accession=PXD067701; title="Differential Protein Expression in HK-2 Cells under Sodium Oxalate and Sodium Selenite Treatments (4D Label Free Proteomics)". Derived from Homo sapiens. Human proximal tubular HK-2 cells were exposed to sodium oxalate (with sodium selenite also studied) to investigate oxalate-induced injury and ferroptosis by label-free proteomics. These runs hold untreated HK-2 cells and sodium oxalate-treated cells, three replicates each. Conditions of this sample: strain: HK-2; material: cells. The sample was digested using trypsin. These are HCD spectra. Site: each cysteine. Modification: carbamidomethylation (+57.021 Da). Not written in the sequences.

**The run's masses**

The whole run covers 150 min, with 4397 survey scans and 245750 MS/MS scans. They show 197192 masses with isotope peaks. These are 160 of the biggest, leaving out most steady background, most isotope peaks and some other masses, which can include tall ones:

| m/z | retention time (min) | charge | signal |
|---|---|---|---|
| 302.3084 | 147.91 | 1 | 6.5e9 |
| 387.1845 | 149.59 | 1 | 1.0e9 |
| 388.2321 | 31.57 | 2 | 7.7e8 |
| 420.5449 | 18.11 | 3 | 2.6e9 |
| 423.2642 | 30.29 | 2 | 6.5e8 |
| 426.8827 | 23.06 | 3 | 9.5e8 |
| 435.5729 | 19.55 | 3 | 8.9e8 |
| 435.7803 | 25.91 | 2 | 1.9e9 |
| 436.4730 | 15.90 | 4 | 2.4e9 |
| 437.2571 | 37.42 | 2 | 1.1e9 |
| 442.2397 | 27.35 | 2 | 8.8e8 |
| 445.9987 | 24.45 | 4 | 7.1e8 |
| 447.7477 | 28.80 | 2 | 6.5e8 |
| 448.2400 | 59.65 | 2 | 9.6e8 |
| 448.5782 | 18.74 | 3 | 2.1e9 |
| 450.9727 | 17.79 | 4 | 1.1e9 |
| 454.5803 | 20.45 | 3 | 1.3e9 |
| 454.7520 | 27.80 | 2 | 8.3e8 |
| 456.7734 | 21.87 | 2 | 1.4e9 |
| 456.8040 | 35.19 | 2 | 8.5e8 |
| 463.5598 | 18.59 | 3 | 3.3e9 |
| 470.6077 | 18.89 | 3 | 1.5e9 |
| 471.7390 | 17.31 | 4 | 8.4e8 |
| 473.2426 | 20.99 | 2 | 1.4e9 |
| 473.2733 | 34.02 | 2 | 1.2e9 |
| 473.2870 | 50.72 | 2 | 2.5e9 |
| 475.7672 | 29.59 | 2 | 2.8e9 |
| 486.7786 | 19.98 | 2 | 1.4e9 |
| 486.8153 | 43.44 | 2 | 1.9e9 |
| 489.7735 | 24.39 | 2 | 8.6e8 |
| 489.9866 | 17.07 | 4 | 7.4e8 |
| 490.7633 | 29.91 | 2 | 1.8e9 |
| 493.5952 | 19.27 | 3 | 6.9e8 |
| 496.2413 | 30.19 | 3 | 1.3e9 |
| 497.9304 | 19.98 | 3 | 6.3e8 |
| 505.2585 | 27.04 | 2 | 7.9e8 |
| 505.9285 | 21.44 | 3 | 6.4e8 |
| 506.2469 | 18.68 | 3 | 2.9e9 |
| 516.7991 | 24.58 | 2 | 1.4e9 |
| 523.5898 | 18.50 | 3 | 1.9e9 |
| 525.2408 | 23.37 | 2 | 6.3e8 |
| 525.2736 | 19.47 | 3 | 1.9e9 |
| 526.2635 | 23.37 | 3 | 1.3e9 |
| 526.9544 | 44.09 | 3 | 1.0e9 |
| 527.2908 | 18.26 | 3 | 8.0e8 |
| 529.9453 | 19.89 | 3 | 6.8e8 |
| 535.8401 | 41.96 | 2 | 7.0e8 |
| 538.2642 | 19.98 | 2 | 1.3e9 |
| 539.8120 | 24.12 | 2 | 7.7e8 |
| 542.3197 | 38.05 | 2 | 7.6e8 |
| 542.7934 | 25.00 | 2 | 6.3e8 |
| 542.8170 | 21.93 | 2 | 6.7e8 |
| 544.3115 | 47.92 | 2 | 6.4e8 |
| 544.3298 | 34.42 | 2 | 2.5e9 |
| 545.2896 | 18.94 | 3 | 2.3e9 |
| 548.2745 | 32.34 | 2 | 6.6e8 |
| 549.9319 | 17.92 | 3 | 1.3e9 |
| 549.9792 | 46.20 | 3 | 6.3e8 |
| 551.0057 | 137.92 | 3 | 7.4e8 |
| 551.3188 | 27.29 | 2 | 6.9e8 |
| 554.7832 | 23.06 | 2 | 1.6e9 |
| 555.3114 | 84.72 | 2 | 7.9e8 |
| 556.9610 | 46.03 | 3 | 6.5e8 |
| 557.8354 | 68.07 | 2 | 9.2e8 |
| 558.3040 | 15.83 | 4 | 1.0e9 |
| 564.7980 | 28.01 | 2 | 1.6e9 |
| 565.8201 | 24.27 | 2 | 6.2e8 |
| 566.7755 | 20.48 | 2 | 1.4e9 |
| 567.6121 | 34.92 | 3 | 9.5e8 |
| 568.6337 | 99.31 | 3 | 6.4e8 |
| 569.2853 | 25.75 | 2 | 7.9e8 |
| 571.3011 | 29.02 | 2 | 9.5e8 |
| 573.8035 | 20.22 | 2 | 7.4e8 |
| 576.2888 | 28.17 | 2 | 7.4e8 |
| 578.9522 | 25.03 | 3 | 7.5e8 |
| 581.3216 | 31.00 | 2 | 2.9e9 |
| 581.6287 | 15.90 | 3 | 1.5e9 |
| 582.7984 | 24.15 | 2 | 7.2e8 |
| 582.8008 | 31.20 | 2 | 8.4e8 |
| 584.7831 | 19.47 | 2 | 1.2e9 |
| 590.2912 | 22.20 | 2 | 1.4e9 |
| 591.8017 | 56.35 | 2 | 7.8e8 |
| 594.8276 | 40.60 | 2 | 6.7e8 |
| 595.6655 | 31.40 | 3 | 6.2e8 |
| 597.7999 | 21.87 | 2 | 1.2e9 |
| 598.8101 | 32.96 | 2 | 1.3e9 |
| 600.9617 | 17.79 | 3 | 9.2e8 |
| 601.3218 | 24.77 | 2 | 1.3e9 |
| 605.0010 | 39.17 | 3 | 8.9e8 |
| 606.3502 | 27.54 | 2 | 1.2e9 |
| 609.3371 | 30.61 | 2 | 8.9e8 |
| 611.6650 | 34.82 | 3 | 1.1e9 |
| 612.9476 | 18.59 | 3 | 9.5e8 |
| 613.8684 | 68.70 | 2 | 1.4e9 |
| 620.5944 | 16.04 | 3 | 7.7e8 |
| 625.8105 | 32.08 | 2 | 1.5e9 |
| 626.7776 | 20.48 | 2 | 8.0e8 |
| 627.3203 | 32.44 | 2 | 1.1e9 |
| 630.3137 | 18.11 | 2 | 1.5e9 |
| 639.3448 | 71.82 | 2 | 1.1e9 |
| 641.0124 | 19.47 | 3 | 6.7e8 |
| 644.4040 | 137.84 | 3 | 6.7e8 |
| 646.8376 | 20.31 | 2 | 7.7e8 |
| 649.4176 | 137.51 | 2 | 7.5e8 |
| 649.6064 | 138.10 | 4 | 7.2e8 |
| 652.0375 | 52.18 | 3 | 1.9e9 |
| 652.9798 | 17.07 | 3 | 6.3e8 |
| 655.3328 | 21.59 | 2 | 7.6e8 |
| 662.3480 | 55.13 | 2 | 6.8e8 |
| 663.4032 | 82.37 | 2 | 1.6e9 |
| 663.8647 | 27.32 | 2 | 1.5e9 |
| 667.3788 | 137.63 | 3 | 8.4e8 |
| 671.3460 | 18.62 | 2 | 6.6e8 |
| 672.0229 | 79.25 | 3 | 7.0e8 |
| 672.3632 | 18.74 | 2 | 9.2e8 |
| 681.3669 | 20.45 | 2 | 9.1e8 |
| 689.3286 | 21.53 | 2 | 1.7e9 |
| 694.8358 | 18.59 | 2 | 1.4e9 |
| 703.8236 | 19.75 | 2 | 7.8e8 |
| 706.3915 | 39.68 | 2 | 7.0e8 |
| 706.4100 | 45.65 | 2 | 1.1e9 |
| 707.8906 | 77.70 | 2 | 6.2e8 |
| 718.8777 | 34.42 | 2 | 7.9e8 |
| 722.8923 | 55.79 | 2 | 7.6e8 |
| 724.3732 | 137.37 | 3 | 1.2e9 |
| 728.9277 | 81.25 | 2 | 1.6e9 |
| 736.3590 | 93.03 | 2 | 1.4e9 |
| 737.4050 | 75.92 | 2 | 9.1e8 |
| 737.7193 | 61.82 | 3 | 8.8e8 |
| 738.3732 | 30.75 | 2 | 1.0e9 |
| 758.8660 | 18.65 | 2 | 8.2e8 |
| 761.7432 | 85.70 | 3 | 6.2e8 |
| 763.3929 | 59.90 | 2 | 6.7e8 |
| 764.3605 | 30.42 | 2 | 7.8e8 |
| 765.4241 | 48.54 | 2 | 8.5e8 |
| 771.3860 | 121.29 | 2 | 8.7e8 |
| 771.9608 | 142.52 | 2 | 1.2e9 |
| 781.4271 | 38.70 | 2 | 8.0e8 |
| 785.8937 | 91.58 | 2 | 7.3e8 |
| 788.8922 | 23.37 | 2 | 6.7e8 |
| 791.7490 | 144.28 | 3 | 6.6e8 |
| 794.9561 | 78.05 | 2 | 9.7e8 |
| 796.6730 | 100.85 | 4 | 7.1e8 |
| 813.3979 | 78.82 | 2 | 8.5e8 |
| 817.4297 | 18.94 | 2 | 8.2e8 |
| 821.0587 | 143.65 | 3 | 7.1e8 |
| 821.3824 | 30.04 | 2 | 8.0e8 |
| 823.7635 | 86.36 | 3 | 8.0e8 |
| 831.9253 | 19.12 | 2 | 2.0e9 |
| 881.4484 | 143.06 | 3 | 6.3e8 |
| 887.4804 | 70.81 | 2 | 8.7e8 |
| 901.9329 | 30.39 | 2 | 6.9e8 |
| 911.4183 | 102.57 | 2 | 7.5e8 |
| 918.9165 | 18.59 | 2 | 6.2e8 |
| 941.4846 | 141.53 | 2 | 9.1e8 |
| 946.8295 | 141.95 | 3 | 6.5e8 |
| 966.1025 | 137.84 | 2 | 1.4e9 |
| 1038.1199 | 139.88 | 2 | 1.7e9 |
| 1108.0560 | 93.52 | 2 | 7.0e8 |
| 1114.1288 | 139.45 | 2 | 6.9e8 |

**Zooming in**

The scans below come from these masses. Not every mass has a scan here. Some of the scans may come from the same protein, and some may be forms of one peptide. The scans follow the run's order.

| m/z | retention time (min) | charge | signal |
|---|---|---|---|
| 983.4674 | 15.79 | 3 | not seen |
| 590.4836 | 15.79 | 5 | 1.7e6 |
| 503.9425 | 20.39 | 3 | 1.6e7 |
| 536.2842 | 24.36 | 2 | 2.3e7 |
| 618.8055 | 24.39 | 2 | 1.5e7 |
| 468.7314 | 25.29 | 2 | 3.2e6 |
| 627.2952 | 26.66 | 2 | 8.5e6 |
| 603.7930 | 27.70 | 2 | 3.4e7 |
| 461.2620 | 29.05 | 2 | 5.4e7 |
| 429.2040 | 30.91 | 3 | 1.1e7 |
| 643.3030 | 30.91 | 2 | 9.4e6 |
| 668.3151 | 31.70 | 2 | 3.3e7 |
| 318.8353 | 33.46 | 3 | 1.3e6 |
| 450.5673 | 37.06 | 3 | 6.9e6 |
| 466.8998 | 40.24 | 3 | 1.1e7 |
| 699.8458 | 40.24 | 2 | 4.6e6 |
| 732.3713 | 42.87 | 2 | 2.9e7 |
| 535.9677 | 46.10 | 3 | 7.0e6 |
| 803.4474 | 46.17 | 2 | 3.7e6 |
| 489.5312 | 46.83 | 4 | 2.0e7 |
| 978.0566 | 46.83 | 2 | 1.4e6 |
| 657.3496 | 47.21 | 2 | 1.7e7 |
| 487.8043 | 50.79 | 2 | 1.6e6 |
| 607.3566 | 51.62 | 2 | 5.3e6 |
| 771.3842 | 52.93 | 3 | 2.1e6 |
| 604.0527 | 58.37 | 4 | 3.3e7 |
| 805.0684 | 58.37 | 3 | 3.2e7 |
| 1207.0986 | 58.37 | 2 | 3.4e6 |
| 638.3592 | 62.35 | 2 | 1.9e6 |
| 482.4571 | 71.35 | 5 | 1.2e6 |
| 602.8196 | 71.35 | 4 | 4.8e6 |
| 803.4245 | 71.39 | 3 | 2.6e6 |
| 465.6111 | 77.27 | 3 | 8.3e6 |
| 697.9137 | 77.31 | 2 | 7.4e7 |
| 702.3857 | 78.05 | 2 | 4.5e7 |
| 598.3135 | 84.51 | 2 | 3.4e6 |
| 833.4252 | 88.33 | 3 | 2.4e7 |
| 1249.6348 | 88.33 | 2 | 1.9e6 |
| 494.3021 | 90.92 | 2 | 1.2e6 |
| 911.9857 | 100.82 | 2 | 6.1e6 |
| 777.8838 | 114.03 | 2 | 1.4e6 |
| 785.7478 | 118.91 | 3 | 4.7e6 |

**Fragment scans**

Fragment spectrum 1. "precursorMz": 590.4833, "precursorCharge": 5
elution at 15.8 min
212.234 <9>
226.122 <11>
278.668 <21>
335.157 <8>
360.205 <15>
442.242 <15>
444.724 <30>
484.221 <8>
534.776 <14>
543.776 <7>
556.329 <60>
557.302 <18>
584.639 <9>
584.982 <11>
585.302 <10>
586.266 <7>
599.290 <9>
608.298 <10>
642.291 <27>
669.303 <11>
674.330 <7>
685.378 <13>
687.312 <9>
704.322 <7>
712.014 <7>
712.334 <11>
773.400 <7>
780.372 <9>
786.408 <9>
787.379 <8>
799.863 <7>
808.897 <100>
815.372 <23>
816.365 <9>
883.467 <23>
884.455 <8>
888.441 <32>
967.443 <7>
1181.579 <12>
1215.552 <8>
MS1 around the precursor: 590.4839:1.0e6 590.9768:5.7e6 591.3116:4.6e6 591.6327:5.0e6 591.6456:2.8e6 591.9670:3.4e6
Call: RQEDGTQPQVNGQQVGCVTDGHHASSR
How sure: 0.60
Annotated peaks:
b6-H2O++: 335.157
y9++: 484.221
b5: 586.266
y12++: 642.291
b6-H2O: 669.303
b6: 687.312
y20+++: 712.014
a7: 787.379
b7: 815.372
y9: 967.443

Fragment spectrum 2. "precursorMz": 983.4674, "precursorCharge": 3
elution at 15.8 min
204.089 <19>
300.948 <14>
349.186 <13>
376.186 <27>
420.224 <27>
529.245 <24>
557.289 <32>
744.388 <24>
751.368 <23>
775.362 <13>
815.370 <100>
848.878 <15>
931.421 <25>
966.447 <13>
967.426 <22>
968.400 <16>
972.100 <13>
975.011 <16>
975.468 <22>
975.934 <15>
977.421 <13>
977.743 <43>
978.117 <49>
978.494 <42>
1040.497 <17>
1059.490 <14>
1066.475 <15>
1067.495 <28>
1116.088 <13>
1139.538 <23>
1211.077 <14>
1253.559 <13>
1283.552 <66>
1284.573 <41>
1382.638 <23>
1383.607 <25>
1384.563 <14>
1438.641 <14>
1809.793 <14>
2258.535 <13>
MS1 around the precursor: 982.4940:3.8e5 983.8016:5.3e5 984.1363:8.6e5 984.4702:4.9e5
Call: RQEDGTQPQVNGQQVGCVTDGHHASSR
How sure: 0.90
Annotated peaks:
y3: 349.186
y7++: 376.186
y4: 420.224
b4: 529.245
y5: 557.289
y7: 751.368
b14-NH3++: 775.362
b7: 815.370
y26+++: 931.421
y9: 967.426
b9: 1040.497
y20++: 1067.495
b10: 1139.538
y12: 1283.552
y13: 1382.638
b13: 1438.641
y17: 1809.793

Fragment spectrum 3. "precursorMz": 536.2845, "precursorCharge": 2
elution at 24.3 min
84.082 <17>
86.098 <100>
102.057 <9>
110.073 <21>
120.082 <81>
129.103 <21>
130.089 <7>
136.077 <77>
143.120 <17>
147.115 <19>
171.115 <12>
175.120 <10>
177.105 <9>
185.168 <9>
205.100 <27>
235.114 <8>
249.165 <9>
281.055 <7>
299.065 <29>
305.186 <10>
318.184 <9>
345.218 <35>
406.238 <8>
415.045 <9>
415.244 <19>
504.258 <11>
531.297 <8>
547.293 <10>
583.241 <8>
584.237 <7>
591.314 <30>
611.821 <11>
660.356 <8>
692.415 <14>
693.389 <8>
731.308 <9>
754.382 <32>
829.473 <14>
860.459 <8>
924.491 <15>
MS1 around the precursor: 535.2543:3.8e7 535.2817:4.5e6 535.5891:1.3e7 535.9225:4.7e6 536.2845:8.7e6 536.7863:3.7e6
Call: FGLYGQTTGK
How sure: 0.99
Annotated peaks:
immonium K-NH3: 84.082
immonium L/I: 86.098
immonium F: 120.082
y1-H2O: 129.103
y1-NH3: 130.089
immonium Y: 136.077
int GL-CO: 143.120
y1: 147.115
int GL: 171.115
a2: 177.105
b2: 205.100
y3: 305.186
b3: 318.184
y4: 406.238
y6: 591.314
y7: 754.382
y9: 924.491

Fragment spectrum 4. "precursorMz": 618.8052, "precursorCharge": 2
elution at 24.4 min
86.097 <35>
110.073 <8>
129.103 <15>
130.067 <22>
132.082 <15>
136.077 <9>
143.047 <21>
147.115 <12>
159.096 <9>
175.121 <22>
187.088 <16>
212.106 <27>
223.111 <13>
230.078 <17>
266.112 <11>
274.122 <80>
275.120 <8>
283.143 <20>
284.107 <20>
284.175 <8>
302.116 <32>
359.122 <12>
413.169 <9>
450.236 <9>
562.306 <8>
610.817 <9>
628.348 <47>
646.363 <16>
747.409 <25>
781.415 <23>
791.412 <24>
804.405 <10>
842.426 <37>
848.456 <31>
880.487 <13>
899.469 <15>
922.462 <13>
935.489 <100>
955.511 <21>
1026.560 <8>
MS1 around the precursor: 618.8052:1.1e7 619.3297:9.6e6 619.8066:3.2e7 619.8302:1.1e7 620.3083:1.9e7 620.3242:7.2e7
Call: DWSTTQETLR
How sure: 0.99
Annotated peaks:
immonium L/I: 86.097
immonium W: 159.096
y1: 175.121
a2: 274.122
b2-H2O: 284.107
b2: 302.116
y5-H2O: 628.348
y5: 646.363
y6: 747.409
y7: 848.456
y8: 935.489

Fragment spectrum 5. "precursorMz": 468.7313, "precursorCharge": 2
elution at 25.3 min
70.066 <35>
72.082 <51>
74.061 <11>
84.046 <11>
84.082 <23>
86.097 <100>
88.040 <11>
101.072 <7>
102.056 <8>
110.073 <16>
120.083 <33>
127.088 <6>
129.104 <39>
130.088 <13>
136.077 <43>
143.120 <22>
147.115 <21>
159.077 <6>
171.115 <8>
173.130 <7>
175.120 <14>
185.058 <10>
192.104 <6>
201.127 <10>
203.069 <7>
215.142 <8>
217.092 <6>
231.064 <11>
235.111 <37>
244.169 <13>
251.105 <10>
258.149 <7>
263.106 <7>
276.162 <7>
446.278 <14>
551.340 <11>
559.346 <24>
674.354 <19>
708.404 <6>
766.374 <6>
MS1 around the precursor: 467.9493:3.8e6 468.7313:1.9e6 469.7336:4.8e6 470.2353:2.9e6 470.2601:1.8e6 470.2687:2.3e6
Call: not identified

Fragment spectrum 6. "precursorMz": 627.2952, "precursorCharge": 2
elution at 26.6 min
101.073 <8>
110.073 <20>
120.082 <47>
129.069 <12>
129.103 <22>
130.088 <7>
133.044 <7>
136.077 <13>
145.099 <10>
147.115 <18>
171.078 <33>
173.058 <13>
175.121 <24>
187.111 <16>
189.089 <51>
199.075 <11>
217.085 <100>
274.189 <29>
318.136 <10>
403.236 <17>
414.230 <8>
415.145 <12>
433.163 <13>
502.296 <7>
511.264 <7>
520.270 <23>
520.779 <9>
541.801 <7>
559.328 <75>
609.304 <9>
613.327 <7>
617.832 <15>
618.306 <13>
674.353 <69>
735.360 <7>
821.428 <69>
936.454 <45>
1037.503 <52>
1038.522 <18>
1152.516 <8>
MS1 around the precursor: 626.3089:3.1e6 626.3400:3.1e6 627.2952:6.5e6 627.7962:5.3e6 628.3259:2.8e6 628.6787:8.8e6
Call: TDTDFDGVEVR
How sure: 0.99
Annotated peaks:
immonium F: 120.082
int DG: 173.058
y1: 175.121
a2: 189.089
b2-H2O: 199.075
b2: 217.085
y2: 274.189
b3: 318.136
y3: 403.236
b4-H2O: 415.145
b4: 433.163
y5: 559.328
y6: 674.353
y7: 821.428
y8: 936.454
y9: 1037.503
y10: 1152.516

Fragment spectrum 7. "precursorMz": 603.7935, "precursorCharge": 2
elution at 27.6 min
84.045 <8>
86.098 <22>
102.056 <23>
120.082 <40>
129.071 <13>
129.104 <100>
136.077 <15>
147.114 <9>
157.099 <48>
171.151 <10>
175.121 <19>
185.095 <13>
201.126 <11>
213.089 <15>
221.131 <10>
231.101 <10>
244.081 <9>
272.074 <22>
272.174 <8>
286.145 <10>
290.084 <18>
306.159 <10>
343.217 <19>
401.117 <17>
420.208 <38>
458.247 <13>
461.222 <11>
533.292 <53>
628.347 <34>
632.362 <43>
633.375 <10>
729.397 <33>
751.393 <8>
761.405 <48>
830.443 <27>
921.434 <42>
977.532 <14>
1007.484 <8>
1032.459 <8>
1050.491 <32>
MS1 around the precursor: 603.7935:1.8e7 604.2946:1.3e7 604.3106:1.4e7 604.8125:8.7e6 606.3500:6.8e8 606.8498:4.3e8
Call: GVECEVINMR
How sure: 0.99
Annotated peaks:
immonium E-H2O: 84.045
immonium L/I: 86.098
immonium E: 102.056
a2: 129.104
b2: 157.099
y1: 175.121
int EC-H2O: 272.074
b3: 286.145
int EC: 290.084
y2: 306.159
y3: 420.208
int VINM: 458.247
y7++: 461.222
y4: 533.292
y5: 632.362
y6: 761.405
y7: 921.434
b9: 1032.459
y8: 1050.491

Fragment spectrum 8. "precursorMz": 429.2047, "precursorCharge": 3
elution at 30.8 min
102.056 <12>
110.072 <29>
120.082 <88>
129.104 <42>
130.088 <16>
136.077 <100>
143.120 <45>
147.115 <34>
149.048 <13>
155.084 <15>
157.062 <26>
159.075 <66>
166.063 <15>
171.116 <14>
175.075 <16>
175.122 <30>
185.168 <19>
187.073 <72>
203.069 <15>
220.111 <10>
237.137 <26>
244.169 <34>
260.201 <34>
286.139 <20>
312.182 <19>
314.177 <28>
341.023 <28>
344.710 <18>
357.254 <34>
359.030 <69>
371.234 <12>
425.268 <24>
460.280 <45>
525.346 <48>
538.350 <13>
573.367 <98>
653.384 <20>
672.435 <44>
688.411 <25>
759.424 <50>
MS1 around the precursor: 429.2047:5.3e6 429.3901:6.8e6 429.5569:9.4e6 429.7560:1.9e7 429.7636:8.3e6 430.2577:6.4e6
Call: SDEDWDIIHR
How sure: 0.90
Annotated peaks:
immonium E: 102.056
immonium H: 110.072
a2: 175.075
y1: 175.122
b2: 203.069
y2: 312.182
y3: 425.268
y4: 538.350
y5: 653.384

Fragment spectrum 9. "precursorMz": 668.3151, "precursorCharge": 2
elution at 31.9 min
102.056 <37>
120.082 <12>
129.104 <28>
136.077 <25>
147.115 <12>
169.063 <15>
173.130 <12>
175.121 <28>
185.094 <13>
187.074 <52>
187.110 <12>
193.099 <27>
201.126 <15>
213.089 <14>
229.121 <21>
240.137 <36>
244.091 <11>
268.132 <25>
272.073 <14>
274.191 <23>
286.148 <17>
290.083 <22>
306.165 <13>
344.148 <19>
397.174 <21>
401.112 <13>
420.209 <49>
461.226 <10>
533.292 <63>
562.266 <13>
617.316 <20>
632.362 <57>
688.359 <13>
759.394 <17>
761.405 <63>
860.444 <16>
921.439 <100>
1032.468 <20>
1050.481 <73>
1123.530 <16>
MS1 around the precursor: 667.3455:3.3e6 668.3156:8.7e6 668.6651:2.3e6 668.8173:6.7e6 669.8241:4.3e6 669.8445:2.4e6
Against scan 7, this peptide measures about 129.04 Da heavier. Recurring here: that scan's y2, y3, y4, y5, y6, y7, y7++ and y8.
Call: EGVECEVINMR
How sure: 0.99
Annotated peaks:
a1: 102.056
b2-H2O: 169.063
y1: 175.121
b2: 187.074
b3-H2O: 268.132
int EC-H2O: 272.073
int EC: 290.083
y2: 306.165
b4-H2O: 397.174
y3: 420.209
y7++: 461.226
y4: 533.292
y5: 632.362
y6: 761.405
y7: 921.439
y8-H2O: 1032.468
y8: 1050.481
Likely interfering peptide: IDDMTAAPMDVR (2+, m/z 667.82): b2 229.121, y2 274.191, b3 344.148, y5 617.316, y7 759.394, y8 860.444

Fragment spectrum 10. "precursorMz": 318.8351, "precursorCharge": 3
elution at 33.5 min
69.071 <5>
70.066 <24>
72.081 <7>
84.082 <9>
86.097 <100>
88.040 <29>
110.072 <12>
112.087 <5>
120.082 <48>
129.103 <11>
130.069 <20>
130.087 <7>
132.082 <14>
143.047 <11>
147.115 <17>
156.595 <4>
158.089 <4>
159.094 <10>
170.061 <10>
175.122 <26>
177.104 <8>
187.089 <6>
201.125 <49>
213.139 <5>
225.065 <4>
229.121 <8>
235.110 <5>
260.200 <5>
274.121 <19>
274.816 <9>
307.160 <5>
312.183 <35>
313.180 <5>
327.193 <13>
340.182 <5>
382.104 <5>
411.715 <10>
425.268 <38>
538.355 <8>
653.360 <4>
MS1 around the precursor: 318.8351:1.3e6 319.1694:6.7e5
Against scan 8, the neutral mass is about 331.11 Da lighter. Recurring here: scan 8's y1, y2, y3 and y4.
Call: DWDIIHR
How sure: 0.98
Annotated peaks:
immonium L/I: 86.097
a1: 88.040
immonium H: 110.072
immonium R-NH3: 112.087
y2++: 156.595
immonium W: 159.094
y1: 175.122
int DI-CO: 201.125
y3++: 213.139
int DI: 229.121
a2: 274.121
y2: 312.183
y5++: 327.193
y3: 425.268
y4: 538.355

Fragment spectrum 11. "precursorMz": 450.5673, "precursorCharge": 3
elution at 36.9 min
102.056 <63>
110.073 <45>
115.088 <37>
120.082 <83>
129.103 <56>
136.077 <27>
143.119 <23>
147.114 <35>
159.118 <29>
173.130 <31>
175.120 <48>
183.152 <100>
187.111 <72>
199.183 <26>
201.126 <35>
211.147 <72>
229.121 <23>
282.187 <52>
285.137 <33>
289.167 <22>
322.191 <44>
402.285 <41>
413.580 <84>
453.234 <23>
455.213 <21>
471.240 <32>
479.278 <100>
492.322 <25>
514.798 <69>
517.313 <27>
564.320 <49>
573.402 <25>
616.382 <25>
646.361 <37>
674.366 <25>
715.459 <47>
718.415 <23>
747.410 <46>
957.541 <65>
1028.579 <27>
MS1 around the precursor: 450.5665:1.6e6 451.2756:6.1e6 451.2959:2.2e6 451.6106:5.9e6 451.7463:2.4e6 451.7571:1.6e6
Call: HFSVEGQLEFR via the M+1 peak
How sure: 0.85
Annotated peaks:
immonium E: 102.056
immonium H: 110.073
immonium F: 120.082
y1: 175.120
b2: 285.137
y2: 322.191
b4-H2O: 453.234
b4: 471.240
y4: 564.320
y5-H2O: 674.366

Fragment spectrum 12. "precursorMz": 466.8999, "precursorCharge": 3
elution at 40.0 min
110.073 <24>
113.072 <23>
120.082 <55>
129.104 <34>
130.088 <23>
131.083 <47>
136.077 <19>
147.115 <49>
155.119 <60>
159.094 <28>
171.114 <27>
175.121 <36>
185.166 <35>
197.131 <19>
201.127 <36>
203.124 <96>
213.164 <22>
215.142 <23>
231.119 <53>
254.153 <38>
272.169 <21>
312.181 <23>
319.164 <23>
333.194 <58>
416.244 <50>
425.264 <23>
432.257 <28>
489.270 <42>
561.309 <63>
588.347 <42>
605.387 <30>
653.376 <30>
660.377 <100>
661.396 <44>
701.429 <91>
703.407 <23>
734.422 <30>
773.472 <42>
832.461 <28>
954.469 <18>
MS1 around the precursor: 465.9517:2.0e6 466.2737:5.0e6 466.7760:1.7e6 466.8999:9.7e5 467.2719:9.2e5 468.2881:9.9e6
Compared with scan 8, the neutral mass is about 113.09 Da heavier. Recurring here: scan 8's y1, y2, y3 and y5.
Call: ISDEDWDIIHR
How sure: 0.90
Annotated peaks:
immonium H: 110.073
immonium W: 159.094
y1: 175.121
b2: 201.127
y2: 312.181
y3: 425.264
y5: 653.376
y7: 954.469

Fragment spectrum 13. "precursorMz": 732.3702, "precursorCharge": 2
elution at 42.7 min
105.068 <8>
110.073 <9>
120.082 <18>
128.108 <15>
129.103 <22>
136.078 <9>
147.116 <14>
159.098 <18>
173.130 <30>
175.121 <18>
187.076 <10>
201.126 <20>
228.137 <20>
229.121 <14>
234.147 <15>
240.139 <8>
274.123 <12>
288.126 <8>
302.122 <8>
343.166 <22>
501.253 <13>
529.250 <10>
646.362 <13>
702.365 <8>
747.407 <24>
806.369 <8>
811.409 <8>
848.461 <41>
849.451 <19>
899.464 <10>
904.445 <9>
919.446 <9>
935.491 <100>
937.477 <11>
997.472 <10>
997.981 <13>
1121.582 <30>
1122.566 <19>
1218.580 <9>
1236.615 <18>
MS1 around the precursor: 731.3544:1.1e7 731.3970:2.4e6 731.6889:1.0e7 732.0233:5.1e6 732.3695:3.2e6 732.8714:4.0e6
Compared with scan 4, the neutral mass is about 227.13 Da heavier. The peaks in common include that scan's y1, y5, y6, y7 and y8. Shifted by that mass: scan 4's b2 to 529.250 (b5 here).
Call: GGLDWSTTQETLR
How sure: 0.99
Annotated peaks:
y1: 175.121
b3: 228.137
b4: 343.166
a5: 501.253
b5: 529.250
y5: 646.362
y6: 747.407
y7: 848.461
y8: 935.491
y9: 1121.582
y10-H2O: 1218.580
y10: 1236.615

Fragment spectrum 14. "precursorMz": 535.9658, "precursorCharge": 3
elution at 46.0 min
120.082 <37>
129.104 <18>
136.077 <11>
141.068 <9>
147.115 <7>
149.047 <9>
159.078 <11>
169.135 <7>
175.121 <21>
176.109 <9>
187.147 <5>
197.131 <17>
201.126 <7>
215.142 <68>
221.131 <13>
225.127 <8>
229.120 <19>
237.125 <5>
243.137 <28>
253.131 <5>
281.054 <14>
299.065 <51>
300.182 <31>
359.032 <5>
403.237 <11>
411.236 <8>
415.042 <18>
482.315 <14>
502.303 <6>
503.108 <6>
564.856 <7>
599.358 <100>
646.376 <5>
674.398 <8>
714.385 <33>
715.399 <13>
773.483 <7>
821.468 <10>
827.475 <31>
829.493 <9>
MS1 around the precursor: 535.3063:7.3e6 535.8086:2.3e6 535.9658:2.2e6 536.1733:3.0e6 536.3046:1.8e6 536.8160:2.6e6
Call: GEQYLELYKPLPR
How sure: 0.40
Annotated peaks:
immonium Y: 136.077
a2: 159.078
y1: 175.121
y4: 482.315
y10++: 646.376

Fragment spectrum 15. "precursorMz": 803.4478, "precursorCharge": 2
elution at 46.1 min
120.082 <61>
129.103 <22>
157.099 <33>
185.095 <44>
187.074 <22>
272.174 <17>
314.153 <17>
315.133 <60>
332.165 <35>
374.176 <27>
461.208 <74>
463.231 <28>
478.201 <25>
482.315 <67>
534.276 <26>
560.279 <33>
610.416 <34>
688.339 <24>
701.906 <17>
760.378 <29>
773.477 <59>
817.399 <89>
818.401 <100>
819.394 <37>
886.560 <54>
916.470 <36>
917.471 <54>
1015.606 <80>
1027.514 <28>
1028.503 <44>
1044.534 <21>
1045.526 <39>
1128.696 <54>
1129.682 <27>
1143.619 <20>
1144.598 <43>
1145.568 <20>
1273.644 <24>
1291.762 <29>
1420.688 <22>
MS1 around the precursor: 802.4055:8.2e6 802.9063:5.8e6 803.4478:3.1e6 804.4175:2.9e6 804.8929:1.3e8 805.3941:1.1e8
Call: GEQYLELYKPLPR
How sure: 0.99
Annotated peaks:
b2: 187.074
y2: 272.174
b3: 315.133
b4: 478.201
y4: 482.315
y5: 610.416
y11-NH3++: 701.906
y6: 773.477
y7: 886.560
y8: 1015.606
y9: 1128.696
y10: 1291.762

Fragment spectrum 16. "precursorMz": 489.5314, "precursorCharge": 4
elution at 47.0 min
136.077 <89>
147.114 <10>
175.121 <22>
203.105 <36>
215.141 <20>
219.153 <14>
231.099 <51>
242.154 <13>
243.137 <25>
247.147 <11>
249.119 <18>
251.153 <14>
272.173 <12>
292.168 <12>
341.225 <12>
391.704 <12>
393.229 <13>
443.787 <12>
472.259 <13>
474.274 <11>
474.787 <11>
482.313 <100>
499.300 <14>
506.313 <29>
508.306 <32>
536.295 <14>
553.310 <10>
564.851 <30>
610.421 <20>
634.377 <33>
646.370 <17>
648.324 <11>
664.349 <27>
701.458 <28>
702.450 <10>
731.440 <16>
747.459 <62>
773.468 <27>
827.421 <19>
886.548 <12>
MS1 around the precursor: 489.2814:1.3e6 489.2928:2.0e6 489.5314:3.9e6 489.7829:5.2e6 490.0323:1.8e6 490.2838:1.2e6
Against scan 15, the neutral mass is about 349.22 Da heavier. The peaks in common include scan 15's y2, y4, y5, y6 and y7. Shifted by that mass: that scan's b2 to 536.295 (b5 here), b3 to 664.349 (b6 here), b4 to 827.421 (b7 here).
Call: VLHGEQYLELYKPLPR
How sure: 0.99
Annotated peaks:
immonium Y: 136.077
y1: 175.121
int LE-CO: 215.141
int LE: 243.137
int LH: 251.153
y2: 272.173
int YK: 292.168
y7++: 443.787
y4: 482.313
y8-H2O++: 499.300
y8++: 508.306
b5: 536.295
y9++: 564.851
y5: 610.421
y10++: 646.370
b6: 664.349
y6: 773.468
b7: 827.421
y7: 886.548

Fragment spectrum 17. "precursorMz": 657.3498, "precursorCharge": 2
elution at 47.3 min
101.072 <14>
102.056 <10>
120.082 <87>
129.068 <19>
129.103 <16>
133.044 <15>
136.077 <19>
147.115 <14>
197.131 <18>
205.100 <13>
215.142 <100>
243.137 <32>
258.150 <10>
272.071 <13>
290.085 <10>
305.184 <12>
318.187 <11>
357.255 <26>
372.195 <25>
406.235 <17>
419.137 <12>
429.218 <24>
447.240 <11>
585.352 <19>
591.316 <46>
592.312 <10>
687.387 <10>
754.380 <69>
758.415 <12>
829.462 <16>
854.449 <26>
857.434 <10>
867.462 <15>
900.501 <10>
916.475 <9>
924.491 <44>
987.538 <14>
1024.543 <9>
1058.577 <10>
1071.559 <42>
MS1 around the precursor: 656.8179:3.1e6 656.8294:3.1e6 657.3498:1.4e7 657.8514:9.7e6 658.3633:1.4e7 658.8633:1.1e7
Against scan 3, this peptide measures about 242.13 Da heavier. The peaks in common include that scan's y1, y3, y4, y6, y7 and y9.
Call: EIFGLYGQTTGK
How sure: 0.99
Annotated peaks:
immonium Q: 101.072
a1: 102.056
immonium F: 120.082
y1-H2O: 129.103
immonium Y: 136.077
y1: 147.115
int FG: 205.100
a2: 215.142
b2: 243.137
y3: 305.184
int IFG: 318.187
b3-H2O: 372.195
y4: 406.235
b4-H2O: 429.218
y6: 591.316
y7: 754.380
y8: 867.462
y9: 924.491
y10: 1071.559

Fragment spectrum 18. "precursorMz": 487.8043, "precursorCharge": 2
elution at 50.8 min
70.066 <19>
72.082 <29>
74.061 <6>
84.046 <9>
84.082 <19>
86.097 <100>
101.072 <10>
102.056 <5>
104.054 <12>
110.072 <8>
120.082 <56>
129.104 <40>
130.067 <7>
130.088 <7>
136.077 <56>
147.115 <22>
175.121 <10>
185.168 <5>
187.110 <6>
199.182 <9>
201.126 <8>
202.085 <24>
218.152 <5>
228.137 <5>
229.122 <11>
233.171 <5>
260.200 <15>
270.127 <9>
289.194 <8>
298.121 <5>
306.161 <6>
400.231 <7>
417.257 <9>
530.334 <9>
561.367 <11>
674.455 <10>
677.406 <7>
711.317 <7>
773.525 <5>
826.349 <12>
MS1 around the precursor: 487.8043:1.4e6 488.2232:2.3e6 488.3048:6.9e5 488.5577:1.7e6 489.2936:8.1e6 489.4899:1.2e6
Call: SNVLTLSLK
How sure: 0.99
Annotated peaks:
immonium V: 72.082
immonium T: 74.061
immonium K-NH3: 84.082
immonium L/I: 86.097
y1-H2O: 129.104
y1-NH3: 130.088
y1: 147.115
b2: 202.085
y2: 260.200
y5: 561.367
y6: 674.455
y7: 773.525

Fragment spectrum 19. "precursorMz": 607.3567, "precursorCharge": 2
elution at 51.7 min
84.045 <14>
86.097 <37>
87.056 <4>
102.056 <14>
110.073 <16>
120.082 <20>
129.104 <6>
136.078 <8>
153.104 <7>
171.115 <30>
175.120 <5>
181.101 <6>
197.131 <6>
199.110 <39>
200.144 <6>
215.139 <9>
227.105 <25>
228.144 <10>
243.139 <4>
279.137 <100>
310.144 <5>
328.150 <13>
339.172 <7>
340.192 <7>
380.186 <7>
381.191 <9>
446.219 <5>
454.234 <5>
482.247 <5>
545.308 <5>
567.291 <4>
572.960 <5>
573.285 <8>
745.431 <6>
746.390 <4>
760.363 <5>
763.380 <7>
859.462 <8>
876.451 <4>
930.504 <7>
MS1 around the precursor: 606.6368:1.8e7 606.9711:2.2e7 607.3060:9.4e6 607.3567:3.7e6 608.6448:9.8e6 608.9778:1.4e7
Call: LGLANSLAIEGR
How sure: 0.99
Annotated peaks:
immonium E-H2O: 84.045
immonium L/I: 86.097
immonium N: 87.056
immonium E: 102.056
b2-H2O: 153.104
b2: 171.115
y1: 175.120
y5: 545.308
y7: 745.431
y8: 859.462
y9: 930.504

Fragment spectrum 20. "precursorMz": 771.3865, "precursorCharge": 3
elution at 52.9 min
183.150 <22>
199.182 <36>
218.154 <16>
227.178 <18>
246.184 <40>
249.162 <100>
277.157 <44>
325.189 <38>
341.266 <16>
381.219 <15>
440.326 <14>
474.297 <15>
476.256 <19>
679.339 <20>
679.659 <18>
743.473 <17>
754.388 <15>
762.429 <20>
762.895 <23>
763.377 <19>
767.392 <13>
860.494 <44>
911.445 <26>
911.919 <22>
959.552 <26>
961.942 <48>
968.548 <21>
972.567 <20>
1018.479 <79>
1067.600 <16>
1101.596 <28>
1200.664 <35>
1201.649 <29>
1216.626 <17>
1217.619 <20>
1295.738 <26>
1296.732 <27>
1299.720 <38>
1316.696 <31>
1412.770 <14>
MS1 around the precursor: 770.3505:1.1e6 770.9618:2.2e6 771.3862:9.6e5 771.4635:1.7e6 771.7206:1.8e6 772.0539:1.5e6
Call: YILTCEHDVLRDDGIMYAK
How sure: 0.60
Annotated peaks:
y2: 218.154
a2: 249.162
b2: 277.157
y3: 381.219
y16++: 961.942
y17++: 1018.479

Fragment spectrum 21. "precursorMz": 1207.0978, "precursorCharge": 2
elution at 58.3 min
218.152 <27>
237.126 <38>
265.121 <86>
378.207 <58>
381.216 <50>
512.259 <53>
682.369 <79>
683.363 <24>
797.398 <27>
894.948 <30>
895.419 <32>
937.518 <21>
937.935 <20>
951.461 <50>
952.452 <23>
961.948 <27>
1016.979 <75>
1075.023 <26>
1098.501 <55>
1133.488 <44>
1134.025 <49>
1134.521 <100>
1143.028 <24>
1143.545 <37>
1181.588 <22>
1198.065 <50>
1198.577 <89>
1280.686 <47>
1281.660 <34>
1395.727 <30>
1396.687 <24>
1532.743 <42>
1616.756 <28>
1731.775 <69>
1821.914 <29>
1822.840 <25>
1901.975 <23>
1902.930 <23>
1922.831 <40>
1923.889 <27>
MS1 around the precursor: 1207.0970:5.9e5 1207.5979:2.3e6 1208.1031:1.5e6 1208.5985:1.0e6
Call: TYILTCEHDVLRDDGIMYAK
How sure: 0.99
Annotated peaks:
y2: 218.152
a2: 237.126
b2: 265.121
b3: 378.207
y3: 381.216
y4: 512.259
y6: 682.369
y7: 797.398
b16++: 951.461
y16++: 961.948
b17++: 1016.979
y18++: 1075.023
b18++: 1098.501
b9: 1133.488
b19++: 1134.025
b19++ M+1: 1134.521
y10: 1181.588
parent-H2O++: 1198.065
parent-NH3++: 1198.577
y11: 1280.686
y13: 1532.743
b13: 1616.756
b14: 1731.775

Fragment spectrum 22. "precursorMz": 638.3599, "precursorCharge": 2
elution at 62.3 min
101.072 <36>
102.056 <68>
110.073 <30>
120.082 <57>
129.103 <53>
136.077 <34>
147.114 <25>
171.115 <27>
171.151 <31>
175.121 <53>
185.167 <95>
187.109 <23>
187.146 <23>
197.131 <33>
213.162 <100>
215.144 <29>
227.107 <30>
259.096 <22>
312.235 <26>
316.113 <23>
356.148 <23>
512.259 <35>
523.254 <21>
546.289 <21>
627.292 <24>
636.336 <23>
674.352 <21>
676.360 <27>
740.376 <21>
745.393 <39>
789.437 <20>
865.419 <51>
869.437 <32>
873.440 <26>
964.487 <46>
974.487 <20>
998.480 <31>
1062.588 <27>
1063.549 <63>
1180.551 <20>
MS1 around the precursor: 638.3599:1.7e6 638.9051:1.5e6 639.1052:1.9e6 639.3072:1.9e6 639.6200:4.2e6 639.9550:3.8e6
Call: LVVVNDLGGDFK
How sure: 0.99
Annotated peaks:
immonium F: 120.082
y1-H2O: 129.103
y1: 147.114
a2: 185.167
b2: 213.162
b3: 312.235
y5: 523.254
y6: 636.336
y8: 865.419
y9: 964.487
y10: 1063.549

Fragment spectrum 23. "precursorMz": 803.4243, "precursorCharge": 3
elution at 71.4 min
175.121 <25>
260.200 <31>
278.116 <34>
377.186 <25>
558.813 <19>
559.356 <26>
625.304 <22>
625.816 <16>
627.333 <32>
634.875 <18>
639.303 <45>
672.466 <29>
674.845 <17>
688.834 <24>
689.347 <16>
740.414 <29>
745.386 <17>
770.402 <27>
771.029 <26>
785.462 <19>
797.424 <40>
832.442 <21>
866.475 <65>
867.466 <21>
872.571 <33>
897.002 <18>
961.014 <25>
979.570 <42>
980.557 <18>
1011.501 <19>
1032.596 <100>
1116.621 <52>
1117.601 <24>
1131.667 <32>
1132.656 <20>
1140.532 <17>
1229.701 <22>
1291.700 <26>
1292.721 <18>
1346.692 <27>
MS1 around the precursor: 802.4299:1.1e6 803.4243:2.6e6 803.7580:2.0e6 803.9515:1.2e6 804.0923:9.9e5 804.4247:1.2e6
Call: VGTTEKEHEEHVCSILASLLR
How sure: 0.90
Annotated peaks:
y1: 175.121
y5: 559.356
y11++: 634.875
b11++: 639.303
b12++: 688.834
b7: 745.386
y20+++: 770.402
parent-H2O+++: 797.424
y14++: 832.442
y8: 872.571
y16++: 961.014
y9: 1032.596
y10: 1131.667
b10: 1140.532
Likely interfering peptide: GGYVLHIGTIYGDLK (2+, m/z 803.45): y2 260.200, b3 278.116, b4 377.186, b6 627.333, b7 740.414, y8 866.475, y10 1116.621, y11 1229.701, b13 1346.692

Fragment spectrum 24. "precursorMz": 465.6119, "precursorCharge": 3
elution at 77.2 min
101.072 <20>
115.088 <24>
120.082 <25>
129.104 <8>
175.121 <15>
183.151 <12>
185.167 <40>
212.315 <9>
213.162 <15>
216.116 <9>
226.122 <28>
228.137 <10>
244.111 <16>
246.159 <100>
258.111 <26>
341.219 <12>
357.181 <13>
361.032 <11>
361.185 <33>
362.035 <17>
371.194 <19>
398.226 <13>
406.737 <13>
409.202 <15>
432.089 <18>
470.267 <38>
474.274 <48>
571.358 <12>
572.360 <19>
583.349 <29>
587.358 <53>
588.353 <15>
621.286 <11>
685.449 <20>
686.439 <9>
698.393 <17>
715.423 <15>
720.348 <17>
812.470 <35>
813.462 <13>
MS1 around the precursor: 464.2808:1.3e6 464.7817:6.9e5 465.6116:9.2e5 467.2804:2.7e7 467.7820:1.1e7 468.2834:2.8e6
Call: IVQELPQLLDAR
How sure: 0.99
Annotated peaks:
immonium Q: 101.072
y1: 175.121
a2: 185.167
b2: 213.162
int PQ: 226.122
int VQ: 228.137
y2: 246.159
int QE: 258.111
b3: 341.219
int VQE: 357.181
y3: 361.185
int QEL: 371.194
y7-NH3++: 398.226
y7++: 406.737
b4: 470.267
y4: 474.274
b5: 583.349
y5: 587.358
y6-NH3: 698.393
y6: 715.423
y7: 812.470

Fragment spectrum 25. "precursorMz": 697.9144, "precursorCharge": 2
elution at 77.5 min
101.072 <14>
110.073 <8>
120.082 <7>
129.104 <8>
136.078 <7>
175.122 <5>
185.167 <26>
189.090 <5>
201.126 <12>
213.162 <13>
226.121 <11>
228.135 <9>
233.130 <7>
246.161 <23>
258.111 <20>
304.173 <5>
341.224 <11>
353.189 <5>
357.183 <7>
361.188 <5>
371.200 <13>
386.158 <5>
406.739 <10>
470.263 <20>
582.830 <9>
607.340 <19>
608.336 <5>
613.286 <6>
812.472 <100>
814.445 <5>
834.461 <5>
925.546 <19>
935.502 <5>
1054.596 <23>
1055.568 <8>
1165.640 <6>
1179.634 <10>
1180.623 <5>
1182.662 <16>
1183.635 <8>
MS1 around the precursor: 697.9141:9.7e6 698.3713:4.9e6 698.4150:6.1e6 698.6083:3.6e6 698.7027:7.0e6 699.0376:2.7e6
The same neutral mass as scan 24, at another charge and at about the same time. Shared peaks include scan 24's b2, b3, b4, y1, y2, y3, y7 and y7++.
Call: IVQELPQLLDAR
How sure: 0.99
Annotated peaks:
immonium Q: 101.072
y1: 175.122
a2: 185.167
b2: 213.162
int PQ: 226.121
int VQ: 228.135
y2: 246.161
int QE: 258.111
b3: 341.224
int VQE: 357.183
y3: 361.188
int QEL: 371.200
y7++: 406.739
b4: 470.263
y10-H2O++: 582.830
y7: 812.472
y8: 925.546
y9: 1054.596
y10-NH3: 1165.640
y10: 1182.662

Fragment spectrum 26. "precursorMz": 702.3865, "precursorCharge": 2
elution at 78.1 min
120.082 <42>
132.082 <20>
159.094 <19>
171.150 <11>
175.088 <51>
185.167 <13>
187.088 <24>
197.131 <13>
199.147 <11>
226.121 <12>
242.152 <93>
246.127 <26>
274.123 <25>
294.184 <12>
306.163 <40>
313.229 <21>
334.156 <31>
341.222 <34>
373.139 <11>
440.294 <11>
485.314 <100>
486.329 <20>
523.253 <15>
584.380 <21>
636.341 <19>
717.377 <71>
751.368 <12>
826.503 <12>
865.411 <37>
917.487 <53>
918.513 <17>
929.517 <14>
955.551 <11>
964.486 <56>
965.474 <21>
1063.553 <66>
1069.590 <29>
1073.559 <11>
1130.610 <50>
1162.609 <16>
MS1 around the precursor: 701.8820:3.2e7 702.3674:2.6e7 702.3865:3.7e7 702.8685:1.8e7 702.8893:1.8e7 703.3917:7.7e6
Compared with scan 22, the neutral mass is about 128.05 Da heavier. The peaks in common include that scan's y5, y6, y8, y9 and y10. Moved by the same mass: that scan's b2 to 341.222 (b4 here), b3 to 440.294 (b5 here).
Call: GALVVVNDLGGDFK
How sure: 0.90
Annotated peaks:
immonium F: 120.082
b3: 242.152
y2: 294.184
a4: 313.229
b4: 341.222
b5: 440.294
y5: 523.253
y6: 636.341
y7: 751.368
y8: 865.411
y9: 964.486
y10: 1063.553
y11: 1162.609

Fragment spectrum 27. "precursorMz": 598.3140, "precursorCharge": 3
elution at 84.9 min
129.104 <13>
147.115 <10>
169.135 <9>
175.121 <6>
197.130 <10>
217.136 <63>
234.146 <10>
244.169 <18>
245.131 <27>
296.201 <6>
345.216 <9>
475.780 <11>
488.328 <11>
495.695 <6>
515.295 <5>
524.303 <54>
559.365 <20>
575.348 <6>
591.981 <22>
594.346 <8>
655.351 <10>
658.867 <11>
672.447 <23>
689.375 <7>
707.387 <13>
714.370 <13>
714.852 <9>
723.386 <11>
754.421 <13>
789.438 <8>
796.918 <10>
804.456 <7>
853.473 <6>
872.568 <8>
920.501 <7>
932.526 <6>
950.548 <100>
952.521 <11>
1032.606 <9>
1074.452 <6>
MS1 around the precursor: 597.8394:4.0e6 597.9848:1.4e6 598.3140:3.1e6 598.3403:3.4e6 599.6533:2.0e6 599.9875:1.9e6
Relative to scan 23, this peptide measures about 615.33 Da lighter. The peaks in common include that scan's y1, y5, y8 and y9.
Call: EHEEHVCSILASLLR
How sure: 0.90
Annotated peaks:
y1: 175.121
y4: 488.328
b8-H2O++: 495.695
y5: 559.365
y6: 672.447
y8: 872.568
y9: 1032.606
Likely interfering peptide: FPPVVFYTPK (2+, m/z 597.84): y1 147.115, y2 244.169, b2 245.131, y3 345.216, y5 655.351, y6 754.421, y8 950.548

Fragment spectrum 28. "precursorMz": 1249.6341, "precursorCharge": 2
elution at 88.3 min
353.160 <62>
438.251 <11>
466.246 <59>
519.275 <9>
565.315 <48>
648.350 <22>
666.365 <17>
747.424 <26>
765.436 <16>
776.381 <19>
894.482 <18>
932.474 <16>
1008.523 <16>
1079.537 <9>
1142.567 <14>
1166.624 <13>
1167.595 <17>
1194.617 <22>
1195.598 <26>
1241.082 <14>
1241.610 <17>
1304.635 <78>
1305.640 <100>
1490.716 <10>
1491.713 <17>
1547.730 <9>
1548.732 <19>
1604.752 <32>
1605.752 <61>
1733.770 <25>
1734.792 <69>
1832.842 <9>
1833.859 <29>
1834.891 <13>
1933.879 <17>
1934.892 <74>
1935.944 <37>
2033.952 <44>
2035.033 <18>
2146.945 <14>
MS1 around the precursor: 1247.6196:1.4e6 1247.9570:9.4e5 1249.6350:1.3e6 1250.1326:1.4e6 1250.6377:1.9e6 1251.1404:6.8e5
Call: TNHLVTVEGGWPQFGVGAEICAR
How sure: 0.99
Annotated peaks:
b3: 353.160
a4: 438.251
b4: 466.246
y4: 519.275
b5: 565.315
b6-H2O: 648.350
b6: 666.365
b7-H2O: 747.424
b7: 765.436
y7: 776.381
b8: 894.482
y9: 932.474
b10: 1008.523
y10: 1079.537
b11: 1194.617
y12: 1304.635
y12 M+1: 1305.640
y13: 1490.716
y13 M+1: 1491.713
y14: 1547.730
y15: 1604.752
y15 M+1: 1605.752

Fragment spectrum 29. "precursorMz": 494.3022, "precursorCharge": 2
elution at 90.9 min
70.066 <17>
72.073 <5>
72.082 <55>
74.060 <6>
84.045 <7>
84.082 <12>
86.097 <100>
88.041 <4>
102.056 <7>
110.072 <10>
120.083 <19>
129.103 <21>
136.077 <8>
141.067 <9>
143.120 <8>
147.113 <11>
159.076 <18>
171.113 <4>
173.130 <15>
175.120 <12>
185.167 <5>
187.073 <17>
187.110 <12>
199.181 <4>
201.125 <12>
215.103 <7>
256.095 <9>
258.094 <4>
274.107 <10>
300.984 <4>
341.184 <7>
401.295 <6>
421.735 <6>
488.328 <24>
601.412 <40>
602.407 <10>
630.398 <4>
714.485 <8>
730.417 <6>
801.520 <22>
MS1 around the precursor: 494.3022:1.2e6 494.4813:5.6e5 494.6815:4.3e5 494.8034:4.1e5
Call: GESILSLLR
How sure: 0.99
Annotated peaks:
immonium E-H2O: 84.045
immonium L/I: 86.097
immonium E: 102.056
a2: 159.076
int SI-CO: 173.130
y1: 175.120
b2: 187.073
int SI: 201.125
b3-H2O: 256.095
b3: 274.107
y3: 401.295
y4: 488.328
y5: 601.412
y6: 714.485
y7: 801.520

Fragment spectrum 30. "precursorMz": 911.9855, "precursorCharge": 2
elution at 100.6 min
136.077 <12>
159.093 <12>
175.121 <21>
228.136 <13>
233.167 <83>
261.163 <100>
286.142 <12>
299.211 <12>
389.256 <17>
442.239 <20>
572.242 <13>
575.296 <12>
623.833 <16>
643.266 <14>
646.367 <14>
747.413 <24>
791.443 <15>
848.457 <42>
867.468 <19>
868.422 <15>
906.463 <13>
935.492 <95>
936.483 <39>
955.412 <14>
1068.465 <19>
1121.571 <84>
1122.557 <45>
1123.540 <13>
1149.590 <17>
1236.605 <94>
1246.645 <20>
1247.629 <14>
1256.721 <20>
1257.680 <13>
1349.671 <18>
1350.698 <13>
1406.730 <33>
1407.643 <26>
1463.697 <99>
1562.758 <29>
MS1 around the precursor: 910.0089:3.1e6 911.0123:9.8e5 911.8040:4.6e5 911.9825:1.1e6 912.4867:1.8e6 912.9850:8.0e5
Relative to scan 13, the neutral mass is about 359.23 Da heavier. Recurring here: scan 13's y1, y5, y6, y7, y8, y9 and y10.
Call: LFVGGLDWSTTQETLR
How sure: 0.99
Annotated peaks:
immonium W: 159.093
y1: 175.121
int GGL: 228.136
a2: 233.167
b2: 261.163
int GLD: 286.142
y3: 389.256
y5: 646.367
y6: 747.413
y7: 848.457
y8: 935.492
y9: 1121.571
y10: 1236.605
y11: 1349.671
y12: 1406.730
y13: 1463.697

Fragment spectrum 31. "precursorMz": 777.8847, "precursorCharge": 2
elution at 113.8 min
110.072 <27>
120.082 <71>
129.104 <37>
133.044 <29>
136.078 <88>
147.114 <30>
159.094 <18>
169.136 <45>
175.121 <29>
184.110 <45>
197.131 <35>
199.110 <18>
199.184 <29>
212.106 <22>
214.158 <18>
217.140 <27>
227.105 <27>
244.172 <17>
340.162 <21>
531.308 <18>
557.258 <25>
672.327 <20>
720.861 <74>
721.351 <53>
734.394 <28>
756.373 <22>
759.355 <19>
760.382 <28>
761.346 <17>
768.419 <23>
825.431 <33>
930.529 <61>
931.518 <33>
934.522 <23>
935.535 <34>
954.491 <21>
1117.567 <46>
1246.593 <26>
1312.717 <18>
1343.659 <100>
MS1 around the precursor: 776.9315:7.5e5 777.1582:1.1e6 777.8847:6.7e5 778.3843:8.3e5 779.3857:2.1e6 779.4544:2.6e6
Call: NPPEYEFFWGLR
How sure: 0.99
Annotated peaks:
immonium F: 120.082
immonium Y: 136.078
immonium W: 159.094
y1: 175.121
a2: 184.110
int PE-CO: 199.110
b2: 212.106
int PE: 227.105
y4: 531.308
y10++: 672.327
y11++: 720.861
y6: 825.431
y7: 954.491
y8: 1117.567
y9: 1246.593
y10: 1343.659

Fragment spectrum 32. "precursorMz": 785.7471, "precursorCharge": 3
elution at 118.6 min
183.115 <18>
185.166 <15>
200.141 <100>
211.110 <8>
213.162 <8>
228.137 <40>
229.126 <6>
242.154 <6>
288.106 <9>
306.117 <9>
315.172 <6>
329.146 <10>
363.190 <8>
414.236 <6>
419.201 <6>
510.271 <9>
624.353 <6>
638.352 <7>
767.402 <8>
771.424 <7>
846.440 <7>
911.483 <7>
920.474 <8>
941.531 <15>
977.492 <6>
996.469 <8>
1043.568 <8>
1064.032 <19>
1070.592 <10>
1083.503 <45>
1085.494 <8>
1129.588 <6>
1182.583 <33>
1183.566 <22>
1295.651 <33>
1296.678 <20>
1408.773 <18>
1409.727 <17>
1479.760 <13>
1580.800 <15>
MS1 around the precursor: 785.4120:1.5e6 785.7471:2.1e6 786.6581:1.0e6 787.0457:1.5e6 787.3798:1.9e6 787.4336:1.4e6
Call: IAGPIGMRM[+15.9949]SPPAWVELKDDR
How sure: 0.30
Lower-ranked matches: IAGPIGM[+15.9949]RMSPPAWVELKDDR (confidence 0.25)
These differ only in where the modification sits.
Annotated peaks under the best match:
b3: 242.154
y5-NH3++: 315.172
b16-H2O++: 846.440
b13: 1295.651
b15: 1580.800

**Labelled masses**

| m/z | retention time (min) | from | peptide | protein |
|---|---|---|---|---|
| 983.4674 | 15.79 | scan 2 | RQEDGTQPQVNGQQVGCVTDGHHASSR | USP36 |
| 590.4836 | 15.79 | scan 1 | RQEDGTQPQVNGQQVGCVTDGHHASSR (uncertain) | USP36, if the peptide is right |
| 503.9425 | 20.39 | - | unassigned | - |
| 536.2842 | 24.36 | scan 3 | FGLYGQTTGK | SAR1A (or a close relative) |
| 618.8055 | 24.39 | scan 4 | DWSTTQETLR | DAZAP1 |
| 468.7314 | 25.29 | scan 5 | unassigned | - |
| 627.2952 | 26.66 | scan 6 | TDTDFDGVEVR | NCEH1 |
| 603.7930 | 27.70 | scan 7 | GVECEVINMR | PDHB |
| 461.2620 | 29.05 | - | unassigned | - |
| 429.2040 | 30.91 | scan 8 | SDEDWDIIHR | HSD17B4 |
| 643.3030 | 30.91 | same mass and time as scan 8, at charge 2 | SDEDWDIIHR | HSD17B4 |
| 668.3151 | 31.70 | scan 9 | EGVECEVINMR | PDHB |
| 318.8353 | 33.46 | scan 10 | DWDIIHR | HSD17B4 |
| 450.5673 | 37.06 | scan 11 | HFSVEGQLEFR via the M+1 peak | HSP90AB1 (or a close relative) |
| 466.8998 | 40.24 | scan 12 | ISDEDWDIIHR | HSD17B4 |
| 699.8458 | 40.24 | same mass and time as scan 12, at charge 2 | ISDEDWDIIHR | HSD17B4 |
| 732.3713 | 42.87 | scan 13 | GGLDWSTTQETLR | DAZAP1 |
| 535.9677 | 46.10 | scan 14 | GEQYLELYKPLPR (only a guess) | HSD17B4, if the peptide is right |
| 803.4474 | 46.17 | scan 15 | GEQYLELYKPLPR | HSD17B4 |
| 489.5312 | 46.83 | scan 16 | VLHGEQYLELYKPLPR | HSD17B4 |
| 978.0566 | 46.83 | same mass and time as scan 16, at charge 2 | VLHGEQYLELYKPLPR | HSD17B4 |
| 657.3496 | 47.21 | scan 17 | EIFGLYGQTTGK | SAR1A |
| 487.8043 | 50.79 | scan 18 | SNVLTLSLK | USP36 (or a close relative) |
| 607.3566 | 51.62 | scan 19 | LGLANSLAIEGR | HSD17B4 |
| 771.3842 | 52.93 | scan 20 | YILTCEHDVLRDDGIMYAK (uncertain) | NCEH1, if the peptide is right |
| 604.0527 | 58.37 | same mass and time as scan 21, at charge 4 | TYILTCEHDVLRDDGIMYAK | NCEH1 |
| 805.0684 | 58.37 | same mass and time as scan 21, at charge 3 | TYILTCEHDVLRDDGIMYAK | NCEH1 |
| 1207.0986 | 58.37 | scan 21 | TYILTCEHDVLRDDGIMYAK | NCEH1 |
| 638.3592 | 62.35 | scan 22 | LVVVNDLGGDFK | HSD17B4 |
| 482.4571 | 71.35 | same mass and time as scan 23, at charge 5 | VGTTEKEHEEHVCSILASLLR | CTNNBL1 |
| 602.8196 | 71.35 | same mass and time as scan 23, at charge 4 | VGTTEKEHEEHVCSILASLLR | CTNNBL1 |
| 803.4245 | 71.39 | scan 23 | VGTTEKEHEEHVCSILASLLR | CTNNBL1 |
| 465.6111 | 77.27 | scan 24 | IVQELPQLLDAR | NCEH1 |
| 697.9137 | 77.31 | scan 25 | IVQELPQLLDAR | NCEH1 |
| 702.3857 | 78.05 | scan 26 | GALVVVNDLGGDFK | HSD17B4 |
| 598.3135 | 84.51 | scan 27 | EHEEHVCSILASLLR | CTNNBL1 |
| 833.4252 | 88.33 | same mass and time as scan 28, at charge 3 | TNHLVTVEGGWPQFGVGAEICAR | PDHB |
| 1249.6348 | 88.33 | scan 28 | TNHLVTVEGGWPQFGVGAEICAR | PDHB |
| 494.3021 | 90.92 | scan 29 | GESILSLLR | ALG3 |
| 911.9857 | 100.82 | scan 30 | LFVGGLDWSTTQETLR | DAZAP1 |
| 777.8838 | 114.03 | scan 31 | NPPEYEFFWGLR | MAGED2 |
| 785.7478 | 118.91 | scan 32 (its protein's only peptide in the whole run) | IAGPIGMRM[+15.9949]SPPAWVELKDDR (only a guess) | PIWIL2, if the peptide is right (rests on one peptide) |

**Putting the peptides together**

- Scans 2 and 18: 2 peptides of Ubiquitin carboxyl-terminal hydrolase 36 (USP36, Q9P275). These scans cover residues 321-329 and 887-913 of its 1123 residues. 1 of the peptides could also come from a close relative. Scan 1 may belong here too.
- Scans 3 and 17: 2 peptides of Small COPII coat GTPase SAR1A (SAR1A, Q9NR31). These scans cover residues 149-160 of its 198 residues. 1 of the peptides could also come from a close relative.
- Scans 4, 13 and 30: 3 peptides of DAZ-associated protein 1 (DAZAP1, Q96EP5). These scans cover residues 12-27 of its 407 residues.
- Scans 6, 21, 24 and 25: 3 peptides of Neutral cholesterol ester hydrolase 1 (NCEH1, Q6PIU2). These scans cover residues 83-93, 312-323 and 340-359 of its 408 residues. Scan 20 may belong here too.
- Scans 7, 9 and 28: 3 peptides of Pyruvate dehydrogenase E1 component subunit beta, mitochondrial (PDHB, P11177). These scans cover residues 259-269 and 286-308 of its 359 residues.
- Scans 8, 10, 12, 15, 16, 19, 22 and 26: 8 peptides of Peroxisomal multifunctional enzyme type 2 (HSD17B4, P51659). These scans cover residues 33-46, 111-121, 172-183 and 404-419 of its 736 residues. Scan 14 may belong here too.
- Scans 23 and 27: 2 peptides of Beta-catenin-like protein 1 (CTNNBL1, Q8WYA6). These scans cover residues 396-416 of its 563 residues.